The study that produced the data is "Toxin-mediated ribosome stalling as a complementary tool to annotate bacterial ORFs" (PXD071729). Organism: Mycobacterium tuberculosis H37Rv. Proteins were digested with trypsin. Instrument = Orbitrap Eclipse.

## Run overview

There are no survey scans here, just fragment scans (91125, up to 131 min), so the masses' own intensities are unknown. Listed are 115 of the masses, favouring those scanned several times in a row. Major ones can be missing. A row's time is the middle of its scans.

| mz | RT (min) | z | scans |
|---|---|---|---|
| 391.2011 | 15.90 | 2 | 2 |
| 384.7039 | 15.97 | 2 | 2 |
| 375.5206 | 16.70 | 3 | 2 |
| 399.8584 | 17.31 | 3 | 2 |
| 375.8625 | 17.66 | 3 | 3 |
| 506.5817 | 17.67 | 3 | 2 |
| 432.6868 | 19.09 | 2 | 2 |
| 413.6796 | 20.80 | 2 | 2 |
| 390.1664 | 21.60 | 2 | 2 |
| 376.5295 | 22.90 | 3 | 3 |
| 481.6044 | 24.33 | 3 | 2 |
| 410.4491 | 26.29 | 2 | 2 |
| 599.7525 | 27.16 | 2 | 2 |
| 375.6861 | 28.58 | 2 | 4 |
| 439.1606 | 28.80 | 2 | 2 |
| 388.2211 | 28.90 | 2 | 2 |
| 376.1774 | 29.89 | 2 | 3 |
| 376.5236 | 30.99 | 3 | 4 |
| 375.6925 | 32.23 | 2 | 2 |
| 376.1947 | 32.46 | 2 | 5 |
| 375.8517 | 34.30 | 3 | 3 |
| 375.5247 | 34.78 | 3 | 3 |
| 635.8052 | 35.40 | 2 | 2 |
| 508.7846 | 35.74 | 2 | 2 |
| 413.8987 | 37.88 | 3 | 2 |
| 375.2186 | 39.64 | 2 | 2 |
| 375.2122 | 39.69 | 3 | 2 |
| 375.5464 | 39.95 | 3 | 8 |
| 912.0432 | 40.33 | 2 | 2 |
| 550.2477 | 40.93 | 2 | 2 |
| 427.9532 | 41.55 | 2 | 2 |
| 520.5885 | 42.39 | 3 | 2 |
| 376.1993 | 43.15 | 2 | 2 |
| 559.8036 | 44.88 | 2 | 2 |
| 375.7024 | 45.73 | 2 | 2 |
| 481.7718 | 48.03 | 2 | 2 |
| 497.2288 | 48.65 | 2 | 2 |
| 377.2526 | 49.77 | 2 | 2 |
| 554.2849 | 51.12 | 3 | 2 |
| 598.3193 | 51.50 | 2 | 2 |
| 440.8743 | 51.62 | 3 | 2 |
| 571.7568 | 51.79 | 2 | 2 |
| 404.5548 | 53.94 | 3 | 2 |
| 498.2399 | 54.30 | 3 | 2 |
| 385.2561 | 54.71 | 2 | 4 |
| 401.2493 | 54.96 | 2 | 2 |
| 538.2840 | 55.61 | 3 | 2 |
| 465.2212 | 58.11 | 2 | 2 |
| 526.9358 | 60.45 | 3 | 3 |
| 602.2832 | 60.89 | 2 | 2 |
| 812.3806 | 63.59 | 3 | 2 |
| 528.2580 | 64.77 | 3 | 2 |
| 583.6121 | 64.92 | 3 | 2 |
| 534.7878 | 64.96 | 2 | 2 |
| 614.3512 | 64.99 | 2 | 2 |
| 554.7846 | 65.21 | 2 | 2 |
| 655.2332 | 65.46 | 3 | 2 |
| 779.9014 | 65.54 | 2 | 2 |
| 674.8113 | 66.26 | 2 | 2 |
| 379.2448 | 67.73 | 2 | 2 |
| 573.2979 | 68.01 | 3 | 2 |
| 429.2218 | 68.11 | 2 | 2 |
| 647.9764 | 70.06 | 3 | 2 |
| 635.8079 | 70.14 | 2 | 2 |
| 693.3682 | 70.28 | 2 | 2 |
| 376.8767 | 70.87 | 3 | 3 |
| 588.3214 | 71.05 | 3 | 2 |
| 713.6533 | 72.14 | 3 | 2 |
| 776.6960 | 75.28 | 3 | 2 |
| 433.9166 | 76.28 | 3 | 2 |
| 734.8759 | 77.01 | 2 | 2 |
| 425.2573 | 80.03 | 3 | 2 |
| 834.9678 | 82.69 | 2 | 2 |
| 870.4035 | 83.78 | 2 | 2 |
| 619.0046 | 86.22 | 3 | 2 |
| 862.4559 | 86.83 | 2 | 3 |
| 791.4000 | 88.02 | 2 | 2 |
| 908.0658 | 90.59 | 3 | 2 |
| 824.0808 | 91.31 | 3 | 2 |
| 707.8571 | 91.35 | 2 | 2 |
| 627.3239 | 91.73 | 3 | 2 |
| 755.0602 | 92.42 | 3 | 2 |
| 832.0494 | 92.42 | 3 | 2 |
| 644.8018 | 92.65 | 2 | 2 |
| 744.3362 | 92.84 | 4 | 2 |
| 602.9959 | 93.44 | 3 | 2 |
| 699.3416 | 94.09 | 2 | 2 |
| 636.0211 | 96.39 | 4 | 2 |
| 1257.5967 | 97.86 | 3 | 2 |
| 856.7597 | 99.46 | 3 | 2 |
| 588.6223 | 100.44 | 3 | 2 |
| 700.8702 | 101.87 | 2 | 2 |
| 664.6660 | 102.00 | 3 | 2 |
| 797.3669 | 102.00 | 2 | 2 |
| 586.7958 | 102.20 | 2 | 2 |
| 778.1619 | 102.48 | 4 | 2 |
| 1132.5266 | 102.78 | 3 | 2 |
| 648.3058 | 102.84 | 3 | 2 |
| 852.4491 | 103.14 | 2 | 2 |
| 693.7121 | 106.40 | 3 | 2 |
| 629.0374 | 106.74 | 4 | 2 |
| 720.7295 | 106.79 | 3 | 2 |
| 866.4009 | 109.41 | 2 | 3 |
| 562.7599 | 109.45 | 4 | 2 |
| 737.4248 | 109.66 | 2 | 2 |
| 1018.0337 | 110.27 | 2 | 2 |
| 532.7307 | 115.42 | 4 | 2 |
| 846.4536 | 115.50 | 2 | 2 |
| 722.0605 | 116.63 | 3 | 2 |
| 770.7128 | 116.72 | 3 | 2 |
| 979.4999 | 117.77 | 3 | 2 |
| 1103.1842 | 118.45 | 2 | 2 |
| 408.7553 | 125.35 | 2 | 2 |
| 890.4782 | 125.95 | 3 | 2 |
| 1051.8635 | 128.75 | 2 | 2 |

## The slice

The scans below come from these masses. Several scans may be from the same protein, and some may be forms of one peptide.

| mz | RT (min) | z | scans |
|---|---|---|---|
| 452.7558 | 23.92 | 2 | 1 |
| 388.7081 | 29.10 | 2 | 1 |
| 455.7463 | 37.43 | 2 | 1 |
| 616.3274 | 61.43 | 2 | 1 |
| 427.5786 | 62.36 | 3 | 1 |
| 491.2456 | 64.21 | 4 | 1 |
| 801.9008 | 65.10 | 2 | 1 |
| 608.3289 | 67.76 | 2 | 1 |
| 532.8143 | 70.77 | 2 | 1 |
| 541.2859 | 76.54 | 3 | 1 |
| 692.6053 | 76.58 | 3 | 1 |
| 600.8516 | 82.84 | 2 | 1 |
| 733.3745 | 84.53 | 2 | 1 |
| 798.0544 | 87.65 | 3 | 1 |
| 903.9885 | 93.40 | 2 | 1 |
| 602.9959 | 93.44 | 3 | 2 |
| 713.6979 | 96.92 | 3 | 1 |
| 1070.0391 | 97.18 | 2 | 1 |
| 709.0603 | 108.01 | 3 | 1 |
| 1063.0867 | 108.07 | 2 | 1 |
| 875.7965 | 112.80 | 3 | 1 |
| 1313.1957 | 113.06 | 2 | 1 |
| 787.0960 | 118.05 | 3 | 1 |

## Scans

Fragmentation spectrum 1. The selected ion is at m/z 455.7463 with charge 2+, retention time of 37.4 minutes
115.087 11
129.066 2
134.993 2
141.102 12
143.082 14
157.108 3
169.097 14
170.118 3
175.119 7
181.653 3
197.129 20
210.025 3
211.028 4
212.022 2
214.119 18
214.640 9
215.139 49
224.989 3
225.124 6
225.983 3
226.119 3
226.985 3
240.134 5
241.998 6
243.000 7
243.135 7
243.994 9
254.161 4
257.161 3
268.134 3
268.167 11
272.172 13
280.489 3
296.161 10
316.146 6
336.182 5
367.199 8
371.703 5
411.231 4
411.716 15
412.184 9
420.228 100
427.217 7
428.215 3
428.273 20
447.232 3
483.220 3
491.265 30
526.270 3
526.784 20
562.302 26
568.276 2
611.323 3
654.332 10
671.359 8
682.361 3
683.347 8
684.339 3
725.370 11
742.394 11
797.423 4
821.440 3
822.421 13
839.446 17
Annotated peaks:
175.12: y1+
272.17: y2+
428.27: y3+
671.36: y6+
336.18: y6++
742.39: y7+
371.70: y7++
839.45: y8+
420.23: y8++
169.10: b2+
240.13: b3+
483.22: b6+
157.11: y1-H2O+
254.16: y2-H2O+
526.27: y4-NH3+
654.33: y6-NH3+
725.37: y7-NH3+
821.44: y8-H2O+
822.42: y8-NH3+
411.72: y8-NH3++
141.10: a2+
447.23: precursor-NH3++
129.07: int(AG)
226.12: int(PAG)
412.18: int(PAGAD)
Call: APAGADRPR
Confidence: 0.99

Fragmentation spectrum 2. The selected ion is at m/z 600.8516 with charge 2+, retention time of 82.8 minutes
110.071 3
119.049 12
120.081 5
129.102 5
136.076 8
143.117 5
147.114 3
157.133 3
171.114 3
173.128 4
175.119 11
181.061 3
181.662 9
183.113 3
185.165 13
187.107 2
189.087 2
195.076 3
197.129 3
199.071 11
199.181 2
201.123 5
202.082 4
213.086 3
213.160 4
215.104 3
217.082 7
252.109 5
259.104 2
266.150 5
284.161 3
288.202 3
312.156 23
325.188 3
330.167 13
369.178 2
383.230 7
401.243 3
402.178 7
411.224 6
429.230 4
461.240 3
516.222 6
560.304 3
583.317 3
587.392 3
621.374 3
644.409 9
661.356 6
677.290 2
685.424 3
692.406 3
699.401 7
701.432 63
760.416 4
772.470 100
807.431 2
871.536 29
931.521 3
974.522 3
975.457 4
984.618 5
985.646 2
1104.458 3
Annotated peaks:
175.12: y1+
288.20: y2+
587.39: y5+
644.41: y6+
701.43: y7+
772.47: y8+
871.54: y9+
984.62: y10+
217.08: b2+
330.17: b3+
429.23: b4+
199.07: b2-H2O+
312.16: b3-H2O+
411.22: b4-H2O+
189.09: a2+
143.12: int(VA-CO)
171.11: int(VA)
173.13: int(SL-CO)
183.11: int(SL-H2O)
185.17: int(LV-CO)
201.12: int(SL)
202.08: int(GGS)
213.16: int(LV)
Call: ESLVAGGSLVLR
Confidence: 0.99

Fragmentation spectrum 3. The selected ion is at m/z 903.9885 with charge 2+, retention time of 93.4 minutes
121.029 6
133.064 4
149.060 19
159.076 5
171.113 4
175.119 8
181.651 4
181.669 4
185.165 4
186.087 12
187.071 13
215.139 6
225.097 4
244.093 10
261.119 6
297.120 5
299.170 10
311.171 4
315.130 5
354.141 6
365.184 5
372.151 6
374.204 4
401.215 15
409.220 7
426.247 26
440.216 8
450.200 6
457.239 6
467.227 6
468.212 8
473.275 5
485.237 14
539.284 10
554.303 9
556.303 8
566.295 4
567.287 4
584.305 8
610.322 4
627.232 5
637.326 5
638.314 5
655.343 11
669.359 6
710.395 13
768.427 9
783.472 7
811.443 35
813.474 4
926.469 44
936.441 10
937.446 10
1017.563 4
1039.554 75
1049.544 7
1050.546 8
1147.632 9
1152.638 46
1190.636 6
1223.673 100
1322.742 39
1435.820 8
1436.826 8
Annotated peaks:
175.12: y1+
426.25: y4+
554.30: y5+
710.40: y7+
811.44: y8+
926.47: y9+
1039.55: y10+
1152.64: y11+
1223.67: y12+
1322.74: y13+
1435.82: y14+
187.07: b2+
244.09: b3+
372.15: b4+
485.24: b5+
584.31: b6+
655.34: b7+
768.43: b8+
409.22: y4-NH3+
354.14: b4-H2O+
467.23: b5-H2O+
468.21: b5-NH3+
566.30: b6-H2O+
637.33: b7-H2O+
638.31: b7-NH3+
159.08: a2+
457.24: a5+
171.11: int(VA)
186.09: int(GQ)
297.12: int(EGQ-H2O)
299.17: int(GQL)
315.13: int(EGQ)
1436.83: y14+ iso1
Call: GEGQLVAIIDTGVQPGPR
Confidence: 0.99

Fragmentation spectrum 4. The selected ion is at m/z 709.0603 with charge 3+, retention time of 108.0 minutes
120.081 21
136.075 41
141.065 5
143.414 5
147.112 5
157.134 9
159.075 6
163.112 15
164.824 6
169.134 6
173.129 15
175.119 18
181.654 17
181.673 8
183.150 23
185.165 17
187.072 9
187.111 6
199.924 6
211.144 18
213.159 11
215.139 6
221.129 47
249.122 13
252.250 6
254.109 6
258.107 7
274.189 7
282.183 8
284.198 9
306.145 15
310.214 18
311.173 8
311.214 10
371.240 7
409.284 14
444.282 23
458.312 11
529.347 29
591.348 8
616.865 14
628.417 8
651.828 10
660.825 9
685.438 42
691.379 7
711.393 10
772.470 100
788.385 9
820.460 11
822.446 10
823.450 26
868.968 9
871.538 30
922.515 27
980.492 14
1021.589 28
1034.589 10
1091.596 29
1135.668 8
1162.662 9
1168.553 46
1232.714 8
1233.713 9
Annotated peaks:
175.12: y1+
274.19: y2+
458.31: y4+
529.35: y5+
628.42: y6+
685.44: y7+
772.47: y8+
871.54: y9+
1162.66: y12+
213.16: b2+
284.20: b3+
185.17: a2+
306.15: int(YAA)
136.08: Imm-Y
Call: LVALSGTSYAAGYVSGVAALVR
Confidence: 0.99

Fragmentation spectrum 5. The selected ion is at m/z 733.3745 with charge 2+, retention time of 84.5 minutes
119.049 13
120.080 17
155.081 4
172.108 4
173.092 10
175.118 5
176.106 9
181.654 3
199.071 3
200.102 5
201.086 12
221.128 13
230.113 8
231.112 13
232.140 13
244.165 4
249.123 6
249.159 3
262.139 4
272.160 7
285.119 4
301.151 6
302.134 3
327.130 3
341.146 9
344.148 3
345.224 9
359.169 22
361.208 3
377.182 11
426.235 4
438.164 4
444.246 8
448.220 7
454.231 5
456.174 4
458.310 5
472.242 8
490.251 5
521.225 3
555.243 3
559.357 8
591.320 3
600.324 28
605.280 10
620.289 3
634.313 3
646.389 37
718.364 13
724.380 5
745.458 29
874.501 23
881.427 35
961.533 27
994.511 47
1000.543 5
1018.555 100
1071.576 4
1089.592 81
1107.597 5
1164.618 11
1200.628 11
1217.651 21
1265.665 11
Annotated peaks:
262.14: y2+
361.21: y3+
490.25: y4+
605.28: y5+
718.36: y6+
881.43: y7+
994.51: y8+
1107.60: y9+
1164.62: y10+
1265.67: y11+
201.09: b2+
302.13: b3+
472.24: b5+
1089.59: y9-H2O+
341.15: b4-H2O+
454.23: b5-H2O+
173.09: a2+
444.25: a5+
272.16: int(TGI)
344.15: int(DEV)
521.23: int(YIDE)
Call: AETGIIYIDEVDK
Confidence: 0.99
Likely also present: FTQAGSEVSTLLGR [z=2] - y1+ 175.12, y2+ 232.14, b2+ 249.12, y3+ 345.22, b3+ 377.18, b4+ 448.22, y4+ 458.31, y5+ 559.36, y6+ 646.39, y7+ 745.46, y8+ 874.50, y9+ 961.53, y10+ 1018.56, y12+ 1217.65

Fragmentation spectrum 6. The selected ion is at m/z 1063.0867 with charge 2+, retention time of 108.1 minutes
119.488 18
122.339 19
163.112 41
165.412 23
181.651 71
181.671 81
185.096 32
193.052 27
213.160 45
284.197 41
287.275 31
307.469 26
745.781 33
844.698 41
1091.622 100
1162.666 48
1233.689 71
The same neutral mass as scan 4, in a different charge state and at about the same time. Shared peaks include that scan's b2+, b3+ and y12+.
Annotated peaks:
1091.62: y11+
1162.67: y12+
1233.69: y13+
213.16: b2+
284.20: b3+
Call: LVALSGTSYAAGYVSGVAALVR
Confidence: 0.60

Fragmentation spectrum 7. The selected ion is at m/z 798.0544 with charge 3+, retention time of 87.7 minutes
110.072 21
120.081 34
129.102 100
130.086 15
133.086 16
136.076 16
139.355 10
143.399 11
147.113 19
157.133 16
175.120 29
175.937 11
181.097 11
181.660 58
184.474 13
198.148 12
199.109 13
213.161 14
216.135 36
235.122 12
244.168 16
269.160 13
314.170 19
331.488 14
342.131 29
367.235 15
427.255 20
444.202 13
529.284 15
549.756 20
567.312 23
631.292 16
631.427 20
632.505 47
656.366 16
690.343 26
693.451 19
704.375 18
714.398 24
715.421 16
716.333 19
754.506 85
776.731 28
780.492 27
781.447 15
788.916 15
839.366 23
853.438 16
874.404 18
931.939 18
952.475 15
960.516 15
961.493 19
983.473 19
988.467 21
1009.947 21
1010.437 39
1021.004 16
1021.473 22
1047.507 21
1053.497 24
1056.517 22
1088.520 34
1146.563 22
Annotated peaks:
147.11: y1+
714.40: y6+
960.52: y8+
1146.56: y10+
874.40: y15++
931.94: y16++
988.47: y17++
1088.52: y19++
216.14: b2+
549.76: b10++
716.33: b13++
839.37: b15++
1009.95: b18++
129.10: y1-H2O+
130.09: y1-NH3+
199.11: b2-NH3+
269.16: b3-H2O+
314.17: int(AEI)
342.13: int(PED)
110.07: Imm-H
120.08: Imm-F
Call: SKAEIDTTDHFADVM[+15.9949]PEDLIK with an M+1 precursor
Confidence: 0.99

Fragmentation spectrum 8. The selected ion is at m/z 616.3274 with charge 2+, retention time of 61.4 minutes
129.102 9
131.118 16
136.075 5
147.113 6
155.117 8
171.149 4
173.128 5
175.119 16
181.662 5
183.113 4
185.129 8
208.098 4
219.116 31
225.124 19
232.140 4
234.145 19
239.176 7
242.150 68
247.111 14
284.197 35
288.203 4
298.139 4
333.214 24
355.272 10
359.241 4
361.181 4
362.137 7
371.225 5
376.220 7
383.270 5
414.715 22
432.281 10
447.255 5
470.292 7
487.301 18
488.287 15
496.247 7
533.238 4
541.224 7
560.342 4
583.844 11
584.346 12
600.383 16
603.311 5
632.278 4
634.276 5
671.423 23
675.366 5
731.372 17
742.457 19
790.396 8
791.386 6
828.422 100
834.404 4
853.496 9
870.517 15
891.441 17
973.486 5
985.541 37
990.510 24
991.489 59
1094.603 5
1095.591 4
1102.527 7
Annotated peaks:
175.12: y1+
288.20: y2+
359.24: y3+
487.30: y5+
600.38: y6+
671.42: y7+
742.46: y8+
870.52: y9+
985.54: y10+
247.11: b2+
362.14: b3+
632.28: b6+
853.50: y9-NH3+
183.11: b2-CH4SO+
298.14: b3-CH4SO+
219.12: a2+
Call: M[+15.9949]VDQAALGAAIR
Confidence: 0.99
Likely also present: IQYPGADEALR [z=2] - b2+ 242.15, y4+ 488.29, y5+ 603.31, y7+ 731.37, y8+ 828.42, y9+ 991.49

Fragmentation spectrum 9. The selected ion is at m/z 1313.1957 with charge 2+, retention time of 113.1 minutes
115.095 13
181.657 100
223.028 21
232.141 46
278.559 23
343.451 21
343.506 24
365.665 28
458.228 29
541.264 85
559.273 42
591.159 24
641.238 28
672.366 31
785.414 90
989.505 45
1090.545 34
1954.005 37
Annotated peaks:
232.14: y2+
785.41: y7+
989.51: y9+
1090.55: y10+
1954.01: y18+
559.27: b6+
541.26: b6-H2O+
Call: TIADTGIPVTPVEQLTGFPEVLDGR
Confidence: 0.90

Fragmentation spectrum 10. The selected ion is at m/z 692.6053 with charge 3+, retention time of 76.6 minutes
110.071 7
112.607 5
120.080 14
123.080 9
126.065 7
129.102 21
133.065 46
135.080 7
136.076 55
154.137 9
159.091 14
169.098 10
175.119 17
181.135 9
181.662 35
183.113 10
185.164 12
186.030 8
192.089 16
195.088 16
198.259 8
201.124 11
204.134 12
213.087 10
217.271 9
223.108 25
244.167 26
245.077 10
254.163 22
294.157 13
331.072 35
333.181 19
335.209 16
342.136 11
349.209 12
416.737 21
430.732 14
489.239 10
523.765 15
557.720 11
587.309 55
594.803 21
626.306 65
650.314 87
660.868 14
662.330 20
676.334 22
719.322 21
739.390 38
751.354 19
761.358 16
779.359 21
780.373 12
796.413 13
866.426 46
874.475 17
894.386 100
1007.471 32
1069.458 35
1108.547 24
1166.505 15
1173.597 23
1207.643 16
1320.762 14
Annotated peaks: -
Call: unassigned

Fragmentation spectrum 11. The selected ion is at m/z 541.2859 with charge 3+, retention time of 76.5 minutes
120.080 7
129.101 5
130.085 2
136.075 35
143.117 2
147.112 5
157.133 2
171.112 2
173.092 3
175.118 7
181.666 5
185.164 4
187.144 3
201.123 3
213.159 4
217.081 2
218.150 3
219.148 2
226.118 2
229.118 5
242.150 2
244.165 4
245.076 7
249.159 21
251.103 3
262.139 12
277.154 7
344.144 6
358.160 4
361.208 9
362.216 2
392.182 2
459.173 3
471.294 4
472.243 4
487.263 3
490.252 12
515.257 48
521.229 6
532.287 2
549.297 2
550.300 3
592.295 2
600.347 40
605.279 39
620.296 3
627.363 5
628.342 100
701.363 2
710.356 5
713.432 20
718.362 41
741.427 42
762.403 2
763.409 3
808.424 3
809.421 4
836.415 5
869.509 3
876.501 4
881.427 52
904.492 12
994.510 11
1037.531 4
Against scan 5, the neutral mass is about 156.10 Da heavier. The peaks in common include scan 5's y2+, y3+, y4+, y5+, y6+, y7+ and y8+. Shifted by that mass: scan 5's b5+ to 628.34 (b6+ here).
Annotated peaks:
147.11: y1+
262.14: y2+
361.21: y3+
490.25: y4+
605.28: y5+
718.36: y6+
881.43: y7+
994.51: y8+
515.26: b5+
628.34: b6+
741.43: b7+
904.49: b8+
129.10: y1-H2O+
130.09: y1-NH3+
472.24: y4-H2O+
487.26: a5+
600.35: a6+
713.43: a7+
876.50: a8+
143.12: int(GI-CO)
171.11: int(GI)
201.12: int(ID-CO)
217.08: int(DE-CO)
229.12: int(ID)
245.08: int(DE)
249.16: int(IY-CO)
277.15: int(IY)
344.14: int(DEV)
358.16: int(IDE)
392.18: int(YID)
459.17: int(DEVD)
521.23: int(YIDE)
136.08: Imm-Y
Call: RAETGIIYIDEVDK
Confidence: 0.99

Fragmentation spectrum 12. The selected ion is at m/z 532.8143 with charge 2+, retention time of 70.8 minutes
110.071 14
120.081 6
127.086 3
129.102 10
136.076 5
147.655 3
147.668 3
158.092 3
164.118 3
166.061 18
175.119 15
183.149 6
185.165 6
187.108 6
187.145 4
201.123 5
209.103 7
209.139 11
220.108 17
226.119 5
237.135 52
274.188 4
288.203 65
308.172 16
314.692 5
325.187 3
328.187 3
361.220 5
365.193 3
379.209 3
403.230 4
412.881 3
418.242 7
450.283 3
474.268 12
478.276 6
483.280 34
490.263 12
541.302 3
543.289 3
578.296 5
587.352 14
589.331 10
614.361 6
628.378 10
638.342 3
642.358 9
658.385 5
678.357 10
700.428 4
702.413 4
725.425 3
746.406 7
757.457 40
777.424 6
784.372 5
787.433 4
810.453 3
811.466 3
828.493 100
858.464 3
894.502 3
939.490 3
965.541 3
Annotated peaks:
175.12: y1+
288.20: y2+
403.23: y3+
474.27: y4+
587.35: y5+
700.43: y6+
757.46: y7+
828.49: y8+
483.28: y9++
237.14: b2+
308.17: b3+
365.19: b4+
478.28: b5+
777.42: b8+
158.09: y1-NH3+
811.47: y8-NH3+
209.14: a2+
450.28: a5+
209.10: int(HA)
379.21: int(HAGL)
110.07: Imm-H
Call: VHAGLLADLR
Confidence: 0.99

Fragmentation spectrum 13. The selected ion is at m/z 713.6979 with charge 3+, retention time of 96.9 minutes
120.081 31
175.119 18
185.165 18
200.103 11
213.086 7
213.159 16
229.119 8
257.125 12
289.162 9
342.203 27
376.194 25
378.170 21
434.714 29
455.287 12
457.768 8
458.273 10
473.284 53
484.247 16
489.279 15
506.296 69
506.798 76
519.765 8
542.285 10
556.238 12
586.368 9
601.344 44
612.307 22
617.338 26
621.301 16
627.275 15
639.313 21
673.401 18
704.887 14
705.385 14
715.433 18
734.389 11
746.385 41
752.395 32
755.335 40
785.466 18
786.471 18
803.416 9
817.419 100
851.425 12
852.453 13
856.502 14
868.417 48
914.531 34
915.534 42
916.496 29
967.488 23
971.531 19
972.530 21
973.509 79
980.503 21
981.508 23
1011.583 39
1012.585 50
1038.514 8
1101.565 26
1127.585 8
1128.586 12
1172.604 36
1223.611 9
Annotated peaks:
175.12: y1+
289.16: y2+
376.19: y3+
489.28: y4+
617.34: y5+
746.39: y6+
817.42: y7+
916.50: y8+
973.51: y9+
1101.57: y10+
1172.60: y11+
556.24: b5+
627.28: b6+
755.34: b7+
868.42: b8+
967.49: b9+
1223.61: b12+
542.29: y10-H2O++
257.13: int(AQG)
Call: NPESQAQLVAQGVAEQLSNR
Confidence: 0.98

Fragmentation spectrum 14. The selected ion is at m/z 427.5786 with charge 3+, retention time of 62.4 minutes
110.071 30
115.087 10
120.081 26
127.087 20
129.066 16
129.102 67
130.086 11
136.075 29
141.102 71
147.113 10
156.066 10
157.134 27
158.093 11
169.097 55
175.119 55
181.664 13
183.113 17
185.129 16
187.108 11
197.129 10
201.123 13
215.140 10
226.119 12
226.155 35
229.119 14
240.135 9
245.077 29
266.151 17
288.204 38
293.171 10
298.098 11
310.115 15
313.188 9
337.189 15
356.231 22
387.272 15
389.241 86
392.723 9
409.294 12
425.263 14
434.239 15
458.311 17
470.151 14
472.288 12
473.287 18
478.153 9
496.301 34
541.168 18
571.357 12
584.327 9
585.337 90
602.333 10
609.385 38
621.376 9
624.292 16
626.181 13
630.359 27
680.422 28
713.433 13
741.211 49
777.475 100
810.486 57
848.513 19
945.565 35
Annotated peaks:
175.12: y1+
288.20: y2+
585.34: y5+
293.17: y5++
713.43: y6+
810.49: y7+
584.33: y10++
229.12: b2+
158.09: y1-NH3+
201.12: a2+
Call: LDELPKPAEIR
Confidence: 0.99

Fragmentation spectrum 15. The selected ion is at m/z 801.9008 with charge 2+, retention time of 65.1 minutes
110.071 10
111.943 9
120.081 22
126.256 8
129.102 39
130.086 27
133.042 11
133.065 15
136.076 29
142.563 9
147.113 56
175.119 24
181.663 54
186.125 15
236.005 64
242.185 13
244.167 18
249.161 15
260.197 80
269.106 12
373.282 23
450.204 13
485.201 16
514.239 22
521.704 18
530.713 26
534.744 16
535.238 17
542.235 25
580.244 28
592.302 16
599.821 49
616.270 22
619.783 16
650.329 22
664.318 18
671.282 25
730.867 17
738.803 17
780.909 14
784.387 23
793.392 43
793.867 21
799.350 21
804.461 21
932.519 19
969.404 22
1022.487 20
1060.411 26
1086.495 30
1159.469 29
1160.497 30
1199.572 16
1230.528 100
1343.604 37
Annotated peaks:
147.11: y1+
260.20: y2+
373.28: y3+
804.46: y7+
932.52: y8+
599.82: y10++
730.87: y12++
542.24: b5+
671.28: b6+
799.35: b7+
1060.41: b9+
530.71: b9++
1159.47: b10+
580.24: b10++
1230.53: b11+
1343.60: b12+
129.10: y1-H2O+
130.09: y1-NH3+
242.19: y2-H2O+
521.70: b9-H2O++
514.24: a5+
793.39: precursor-NH3++
110.07: Imm-H
120.08: Imm-F
133.04: Imm-C(cam)
Call: AAFDHEQTC[+57.0215]VAIIK
Confidence: 0.99

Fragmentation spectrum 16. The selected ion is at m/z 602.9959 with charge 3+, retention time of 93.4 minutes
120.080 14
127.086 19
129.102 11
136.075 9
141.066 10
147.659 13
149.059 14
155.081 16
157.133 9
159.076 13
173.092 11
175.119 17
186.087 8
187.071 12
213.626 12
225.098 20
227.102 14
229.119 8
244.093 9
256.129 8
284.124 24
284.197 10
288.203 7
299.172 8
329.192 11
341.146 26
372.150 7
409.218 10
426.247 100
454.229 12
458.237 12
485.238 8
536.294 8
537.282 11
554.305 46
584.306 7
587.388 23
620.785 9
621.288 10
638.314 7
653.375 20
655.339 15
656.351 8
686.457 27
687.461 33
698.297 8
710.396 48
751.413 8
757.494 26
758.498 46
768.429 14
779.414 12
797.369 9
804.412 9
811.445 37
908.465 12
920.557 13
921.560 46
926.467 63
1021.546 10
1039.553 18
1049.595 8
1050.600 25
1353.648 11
Same neutral mass as scan 3, in a different charge state and at about the same time. Recurring here: that scan's b8+, y1+, y4+, y5+, y7+, y8+, y9+ and y10+.
Annotated peaks:
175.12: y1+
329.19: y3+
426.25: y4+
213.63: y4++
554.31: y5+
653.38: y6+
710.40: y7+
811.45: y8+
926.47: y9+
1039.55: y10+
187.07: b2+
244.09: b3+
372.15: b4+
485.24: b5+
584.31: b6+
655.34: b7+
768.43: b8+
409.22: y4-NH3+
537.28: y5-NH3+
908.47: y9-H2O+
1021.55: y10-H2O+
638.31: b7-NH3+
159.08: a2+
127.09: int(PG-CO)
155.08: int(PG)
186.09: int(GQ)
229.12: int(ID)
284.20: int(LVA)
299.17: int(GQL)
Call: GEGQLVAIIDTGVQPGPR
Confidence: 0.99

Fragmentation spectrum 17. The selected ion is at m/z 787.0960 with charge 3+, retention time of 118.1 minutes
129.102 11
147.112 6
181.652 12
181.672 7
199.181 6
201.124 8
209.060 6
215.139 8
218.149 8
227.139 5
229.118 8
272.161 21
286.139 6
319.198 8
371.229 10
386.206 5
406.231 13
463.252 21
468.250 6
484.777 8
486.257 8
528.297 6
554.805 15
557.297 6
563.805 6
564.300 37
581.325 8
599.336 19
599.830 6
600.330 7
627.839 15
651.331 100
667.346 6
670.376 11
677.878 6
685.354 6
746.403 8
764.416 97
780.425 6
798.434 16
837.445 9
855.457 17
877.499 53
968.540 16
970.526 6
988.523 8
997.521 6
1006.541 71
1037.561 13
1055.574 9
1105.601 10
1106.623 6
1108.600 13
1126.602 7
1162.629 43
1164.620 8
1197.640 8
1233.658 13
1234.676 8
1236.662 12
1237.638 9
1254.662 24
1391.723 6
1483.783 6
Annotated peaks:
147.11: y1+
218.15: y2+
319.20: y3+
406.23: y4+
463.25: y5+
564.30: y6+
651.33: y7+
764.42: y8+
877.50: y9+
1006.54: y10+
1105.60: y11+
1162.63: y12+
1233.66: y13+
1391.72: y15+
272.16: b3+
371.23: b4+
486.26: b5+
599.34: b6+
670.38: b7+
798.43: b8+
855.46: b9+
968.54: b10+
1055.57: b11+
1126.60: b12+
1197.64: b13+
1254.66: b14+
129.10: y1-H2O+
201.12: y2-NH3+
746.40: y8-H2O+
988.52: y10-H2O+
468.25: b5-H2O+
581.33: b6-H2O+
780.43: b8-H2O+
837.45: b9-H2O+
1037.56: b11-H2O+
1108.60: b12-H2O+
1236.66: b14-H2O+
1237.64: b14-NH3+
229.12: int(DL)
286.14: int(GVE)
386.21: int(QGLS)
Call: TGLVDLAQGLSAAGVEIISTGSTAK
Confidence: 0.99

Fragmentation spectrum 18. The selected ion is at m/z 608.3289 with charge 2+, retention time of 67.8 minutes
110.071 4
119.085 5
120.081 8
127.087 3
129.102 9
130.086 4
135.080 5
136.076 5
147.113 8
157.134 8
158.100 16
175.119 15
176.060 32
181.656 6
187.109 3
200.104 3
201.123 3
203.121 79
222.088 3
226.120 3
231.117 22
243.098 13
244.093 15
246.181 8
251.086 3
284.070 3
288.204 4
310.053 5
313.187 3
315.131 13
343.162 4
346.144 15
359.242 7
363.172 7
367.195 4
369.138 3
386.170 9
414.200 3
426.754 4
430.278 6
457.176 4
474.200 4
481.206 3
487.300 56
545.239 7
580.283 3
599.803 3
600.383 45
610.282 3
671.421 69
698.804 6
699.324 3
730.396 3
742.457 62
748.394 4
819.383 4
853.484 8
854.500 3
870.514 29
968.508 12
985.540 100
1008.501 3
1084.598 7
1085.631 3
Relative to scan 8, this peptide measures about 16.00 Da lighter. Recurring here: scan 8's y2+, y3+, y5+, y6+, y7+, y8+, y9+ and y10+. Shifted by that mass: that scan's b2+ to 231.12, b3+ to 346.14.
Annotated peaks:
175.12: y1+
288.20: y2+
359.24: y3+
430.28: y4+
487.30: y5+
600.38: y6+
671.42: y7+
742.46: y8+
870.51: y9+
985.54: y10+
231.12: b2+
346.14: b3+
474.20: b4+
545.24: b5+
853.48: y9-NH3+
968.51: y10-NH3+
457.18: b4-NH3+
203.12: a2+
200.10: int(QA)
244.09: int(DQ)
313.19: int(AALG)
315.13: int(DQA)
343.16: int(VDQ)
386.17: int(DQAA)
414.20: int(VDQA)
Call: MVDQAALGAAIR
Confidence: 0.99

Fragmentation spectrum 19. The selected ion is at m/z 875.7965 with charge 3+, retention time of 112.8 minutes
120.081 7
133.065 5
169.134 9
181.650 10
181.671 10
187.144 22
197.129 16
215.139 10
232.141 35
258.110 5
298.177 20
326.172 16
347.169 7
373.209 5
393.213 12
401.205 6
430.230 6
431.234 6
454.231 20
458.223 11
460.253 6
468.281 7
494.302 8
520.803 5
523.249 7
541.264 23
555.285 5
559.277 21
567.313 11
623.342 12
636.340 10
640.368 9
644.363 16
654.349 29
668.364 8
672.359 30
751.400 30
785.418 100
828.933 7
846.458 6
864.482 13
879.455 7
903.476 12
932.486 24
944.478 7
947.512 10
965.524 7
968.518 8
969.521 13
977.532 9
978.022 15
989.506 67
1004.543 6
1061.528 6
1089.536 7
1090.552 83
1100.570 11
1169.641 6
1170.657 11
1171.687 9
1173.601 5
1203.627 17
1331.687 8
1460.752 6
Same neutral mass as scan 9, at another charge and at about the same time. Shared peaks include that scan's b6+, y2+, y7+, y9+ and y10+.
Annotated peaks:
232.14: y2+
347.17: y3+
460.25: y4+
785.42: y7+
393.21: y7++
932.49: y8+
989.51: y9+
1090.55: y10+
1203.63: y11+
1331.69: y12+
1460.75: y13+
828.93: y15++
879.46: y16++
977.53: y18++
215.14: b2+
401.21: b4+
559.28: b6+
672.36: b7+
969.52: b10+
968.52: y18-H2O++
197.13: b2-H2O+
541.26: b6-H2O+
654.35: b7-H2O+
751.40: b8-H2O+
187.14: a2+
373.21: a4+
644.36: a7+
258.11: int(EQ)
298.18: int(PVT)
326.17: int(PVE)
454.23: int(PVEQ)
494.30: int(PVTPV)
567.31: int(PVEQL)
623.34: int(PVTPVE)
668.36: int(PVEQLT)
120.08: Imm-F
Call: TIADTGIPVTPVEQLTGFPEVLDGR
Confidence: 0.99

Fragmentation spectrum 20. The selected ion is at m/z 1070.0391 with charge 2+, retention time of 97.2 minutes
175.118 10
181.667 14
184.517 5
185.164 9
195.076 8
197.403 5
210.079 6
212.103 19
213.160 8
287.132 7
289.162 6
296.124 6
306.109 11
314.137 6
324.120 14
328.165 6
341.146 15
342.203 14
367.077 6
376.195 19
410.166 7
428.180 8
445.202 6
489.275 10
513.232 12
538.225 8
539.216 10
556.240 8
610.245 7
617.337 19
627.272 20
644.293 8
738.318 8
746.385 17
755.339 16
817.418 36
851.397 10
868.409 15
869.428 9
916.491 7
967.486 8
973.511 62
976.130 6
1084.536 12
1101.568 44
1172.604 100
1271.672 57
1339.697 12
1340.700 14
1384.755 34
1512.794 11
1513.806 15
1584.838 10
Same neutral mass as scan 13, at another charge and at about the same time. Recurring here: that scan's y4+, y5+, y6+, y7+, y8+, y9+, y10+ and y11+.
Annotated peaks:
175.12: y1+
289.16: y2+
376.20: y3+
489.28: y4+
617.34: y5+
746.39: y6+
817.42: y7+
916.49: y8+
973.51: y9+
1101.57: y10+
1172.60: y11+
1271.67: y12+
1384.76: y13+
1512.79: y14+
212.10: b2+
341.15: b3+
428.18: b4+
556.24: b5+
627.27: b6+
755.34: b7+
868.41: b8+
967.49: b9+
1084.54: y10-NH3+
195.08: b2-NH3+
324.12: b3-NH3+
410.17: b4-H2O+
538.23: b5-H2O+
539.22: b5-NH3+
610.25: b6-NH3+
738.32: b7-NH3+
851.40: b8-NH3+
185.16: int(LV-CO)
213.16: int(LV)
296.12: int(PES-H2O)
314.14: int(PES)
513.23: int(PESQA)
1513.81: y14+ iso1
Call: NPESQAQLVAQGVAEQLSNR
Confidence: 0.99

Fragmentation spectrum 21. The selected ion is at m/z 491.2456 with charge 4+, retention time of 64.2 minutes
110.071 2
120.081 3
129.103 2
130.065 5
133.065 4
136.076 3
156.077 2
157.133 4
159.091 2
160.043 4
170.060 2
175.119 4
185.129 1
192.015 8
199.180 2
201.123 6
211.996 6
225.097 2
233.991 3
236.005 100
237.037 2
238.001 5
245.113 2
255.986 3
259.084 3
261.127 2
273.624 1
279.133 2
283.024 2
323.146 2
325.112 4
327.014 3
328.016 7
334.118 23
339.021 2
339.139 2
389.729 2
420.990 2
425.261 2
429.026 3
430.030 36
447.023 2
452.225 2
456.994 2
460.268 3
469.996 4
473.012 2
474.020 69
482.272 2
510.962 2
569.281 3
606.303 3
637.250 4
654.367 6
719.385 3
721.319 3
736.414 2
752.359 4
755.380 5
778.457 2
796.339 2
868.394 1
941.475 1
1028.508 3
Annotated peaks:
175.12: y1+
569.28: y5+
755.38: y7+
941.48: y9+
1028.51: y10+
323.15: b3+
637.25: b6+
110.07: Imm-H
Call: HANPC[+57.0215]GIAISSVSVADAHR
Confidence: 0.90

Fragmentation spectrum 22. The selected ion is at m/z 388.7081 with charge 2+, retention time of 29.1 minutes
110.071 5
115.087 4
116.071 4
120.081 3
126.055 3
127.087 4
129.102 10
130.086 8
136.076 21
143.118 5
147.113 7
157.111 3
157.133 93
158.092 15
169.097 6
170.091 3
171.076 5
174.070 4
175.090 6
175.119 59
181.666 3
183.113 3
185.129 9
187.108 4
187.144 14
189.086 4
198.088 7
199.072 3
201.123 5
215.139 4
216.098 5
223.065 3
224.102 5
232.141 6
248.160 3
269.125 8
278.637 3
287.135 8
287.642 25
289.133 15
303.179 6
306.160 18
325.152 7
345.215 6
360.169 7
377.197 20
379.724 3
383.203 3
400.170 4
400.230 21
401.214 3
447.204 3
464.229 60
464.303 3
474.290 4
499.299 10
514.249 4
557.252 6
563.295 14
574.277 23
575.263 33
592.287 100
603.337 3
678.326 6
Annotated peaks:
175.12: y1+
306.16: y2+
377.20: y3+
464.23: y4+
592.29: y5+
185.13: b2+
158.09: y1-NH3+
289.13: y2-NH3+
360.17: y3-NH3+
447.20: y4-NH3+
224.10: y4-NH3++
574.28: y5-H2O+
575.26: y5-NH3+
287.64: y5-H2O++
157.13: a2+
198.09: int(QS-H2O)
216.10: int(QS)
269.13: int(QSA-H2O)
287.14: int(QSA)
Call: AIQSAMR
Confidence: 0.99

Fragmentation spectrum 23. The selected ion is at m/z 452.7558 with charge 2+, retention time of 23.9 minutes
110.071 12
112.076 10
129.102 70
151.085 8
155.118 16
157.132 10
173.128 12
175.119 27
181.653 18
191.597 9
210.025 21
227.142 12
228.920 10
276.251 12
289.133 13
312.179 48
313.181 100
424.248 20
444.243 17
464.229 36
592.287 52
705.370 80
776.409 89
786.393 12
Against scan 22, the neutral mass is about 128.10 Da heavier. Recurring here: that scan's y1+, y4+ and y5+.
Annotated peaks:
175.12: y1+
464.23: y4+
592.29: y5+
705.37: y6+
776.41: y7+
289.13: y2-NH3+
444.24: precursor-NH3++
Call: KAIQSAMR
Confidence: 0.99

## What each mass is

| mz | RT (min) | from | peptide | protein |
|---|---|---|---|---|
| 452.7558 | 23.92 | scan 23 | KAIQSAMR | rpsC |
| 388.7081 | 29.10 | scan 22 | AIQSAMR | rpsC |
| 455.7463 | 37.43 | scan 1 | APAGADRPR | rpsC |
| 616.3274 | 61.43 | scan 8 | M[+15.9949]VDQAALGAAIR | mycP3 |
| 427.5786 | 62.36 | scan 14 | LDELPKPAEIR | clpX |
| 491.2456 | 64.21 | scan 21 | HANPC[+57.0215]GIAISSVSVADAHR | purH |
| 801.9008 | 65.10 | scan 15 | AAFDHEQTC[+57.0215]VAIIK | purH |
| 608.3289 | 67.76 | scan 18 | MVDQAALGAAIR | mycP3 |
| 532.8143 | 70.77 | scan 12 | VHAGLLADLR | purH |
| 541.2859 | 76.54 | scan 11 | RAETGIIYIDEVDK | clpX |
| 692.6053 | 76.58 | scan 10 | unlabelled | - |
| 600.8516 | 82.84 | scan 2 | ESLVAGGSLVLR | dxr |
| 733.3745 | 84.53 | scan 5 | AETGIIYIDEVDK | clpX |
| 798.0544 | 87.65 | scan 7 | SKAEIDTTDHFADVM[+15.9949]PEDLIK with an M+1 precursor | clpX |
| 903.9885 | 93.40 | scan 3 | GEGQLVAIIDTGVQPGPR | mycP3 |
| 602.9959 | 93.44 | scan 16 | GEGQLVAIIDTGVQPGPR | mycP3 |
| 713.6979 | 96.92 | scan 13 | NPESQAQLVAQGVAEQLSNR | rpsC |
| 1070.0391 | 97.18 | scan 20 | NPESQAQLVAQGVAEQLSNR | rpsC |
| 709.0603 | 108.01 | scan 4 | LVALSGTSYAAGYVSGVAALVR | mycP3 |
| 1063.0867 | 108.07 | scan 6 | LVALSGTSYAAGYVSGVAALVR (uncertain) | mycP3, if the peptide is right |
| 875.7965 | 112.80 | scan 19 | TIADTGIPVTPVEQLTGFPEVLDGR | purH |
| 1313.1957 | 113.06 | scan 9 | TIADTGIPVTPVEQLTGFPEVLDGR | purH |
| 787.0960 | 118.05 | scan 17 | TGLVDLAQGLSAAGVEIISTGSTAK | purH |

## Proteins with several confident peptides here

- Scans 1, 13, 20, 22 and 23: 4 peptides of Small ribosomal subunit protein uS3 (rpsC, P9WH37). These scans cover residues 107-126, 135-142 and 218-226 of its 274 residues.
- Scans 3, 4, 8, 16 and 18: 3 peptides of Mycosin-3 (mycP3, O53695). These scans cover residues 86-103, 211-222 and 335-356 of its 461 residues. Scan 6 may belong here too.
- Scans 5, 7, 11 and 14: 4 peptides of ATP-dependent Clp protease ATP-binding subunit ClpX (clpX, P9WPB9). These scans cover residues 58-68, 177-190 and 277-297 of its 426 residues.
- Scans 9, 12, 15, 17, 19 and 21: 5 peptides of Bifunctional purine biosynthesis protein PurH (purH, P9WHM7). These scans cover residues 21-70, 78-87 and 270-302 of its 523 residues.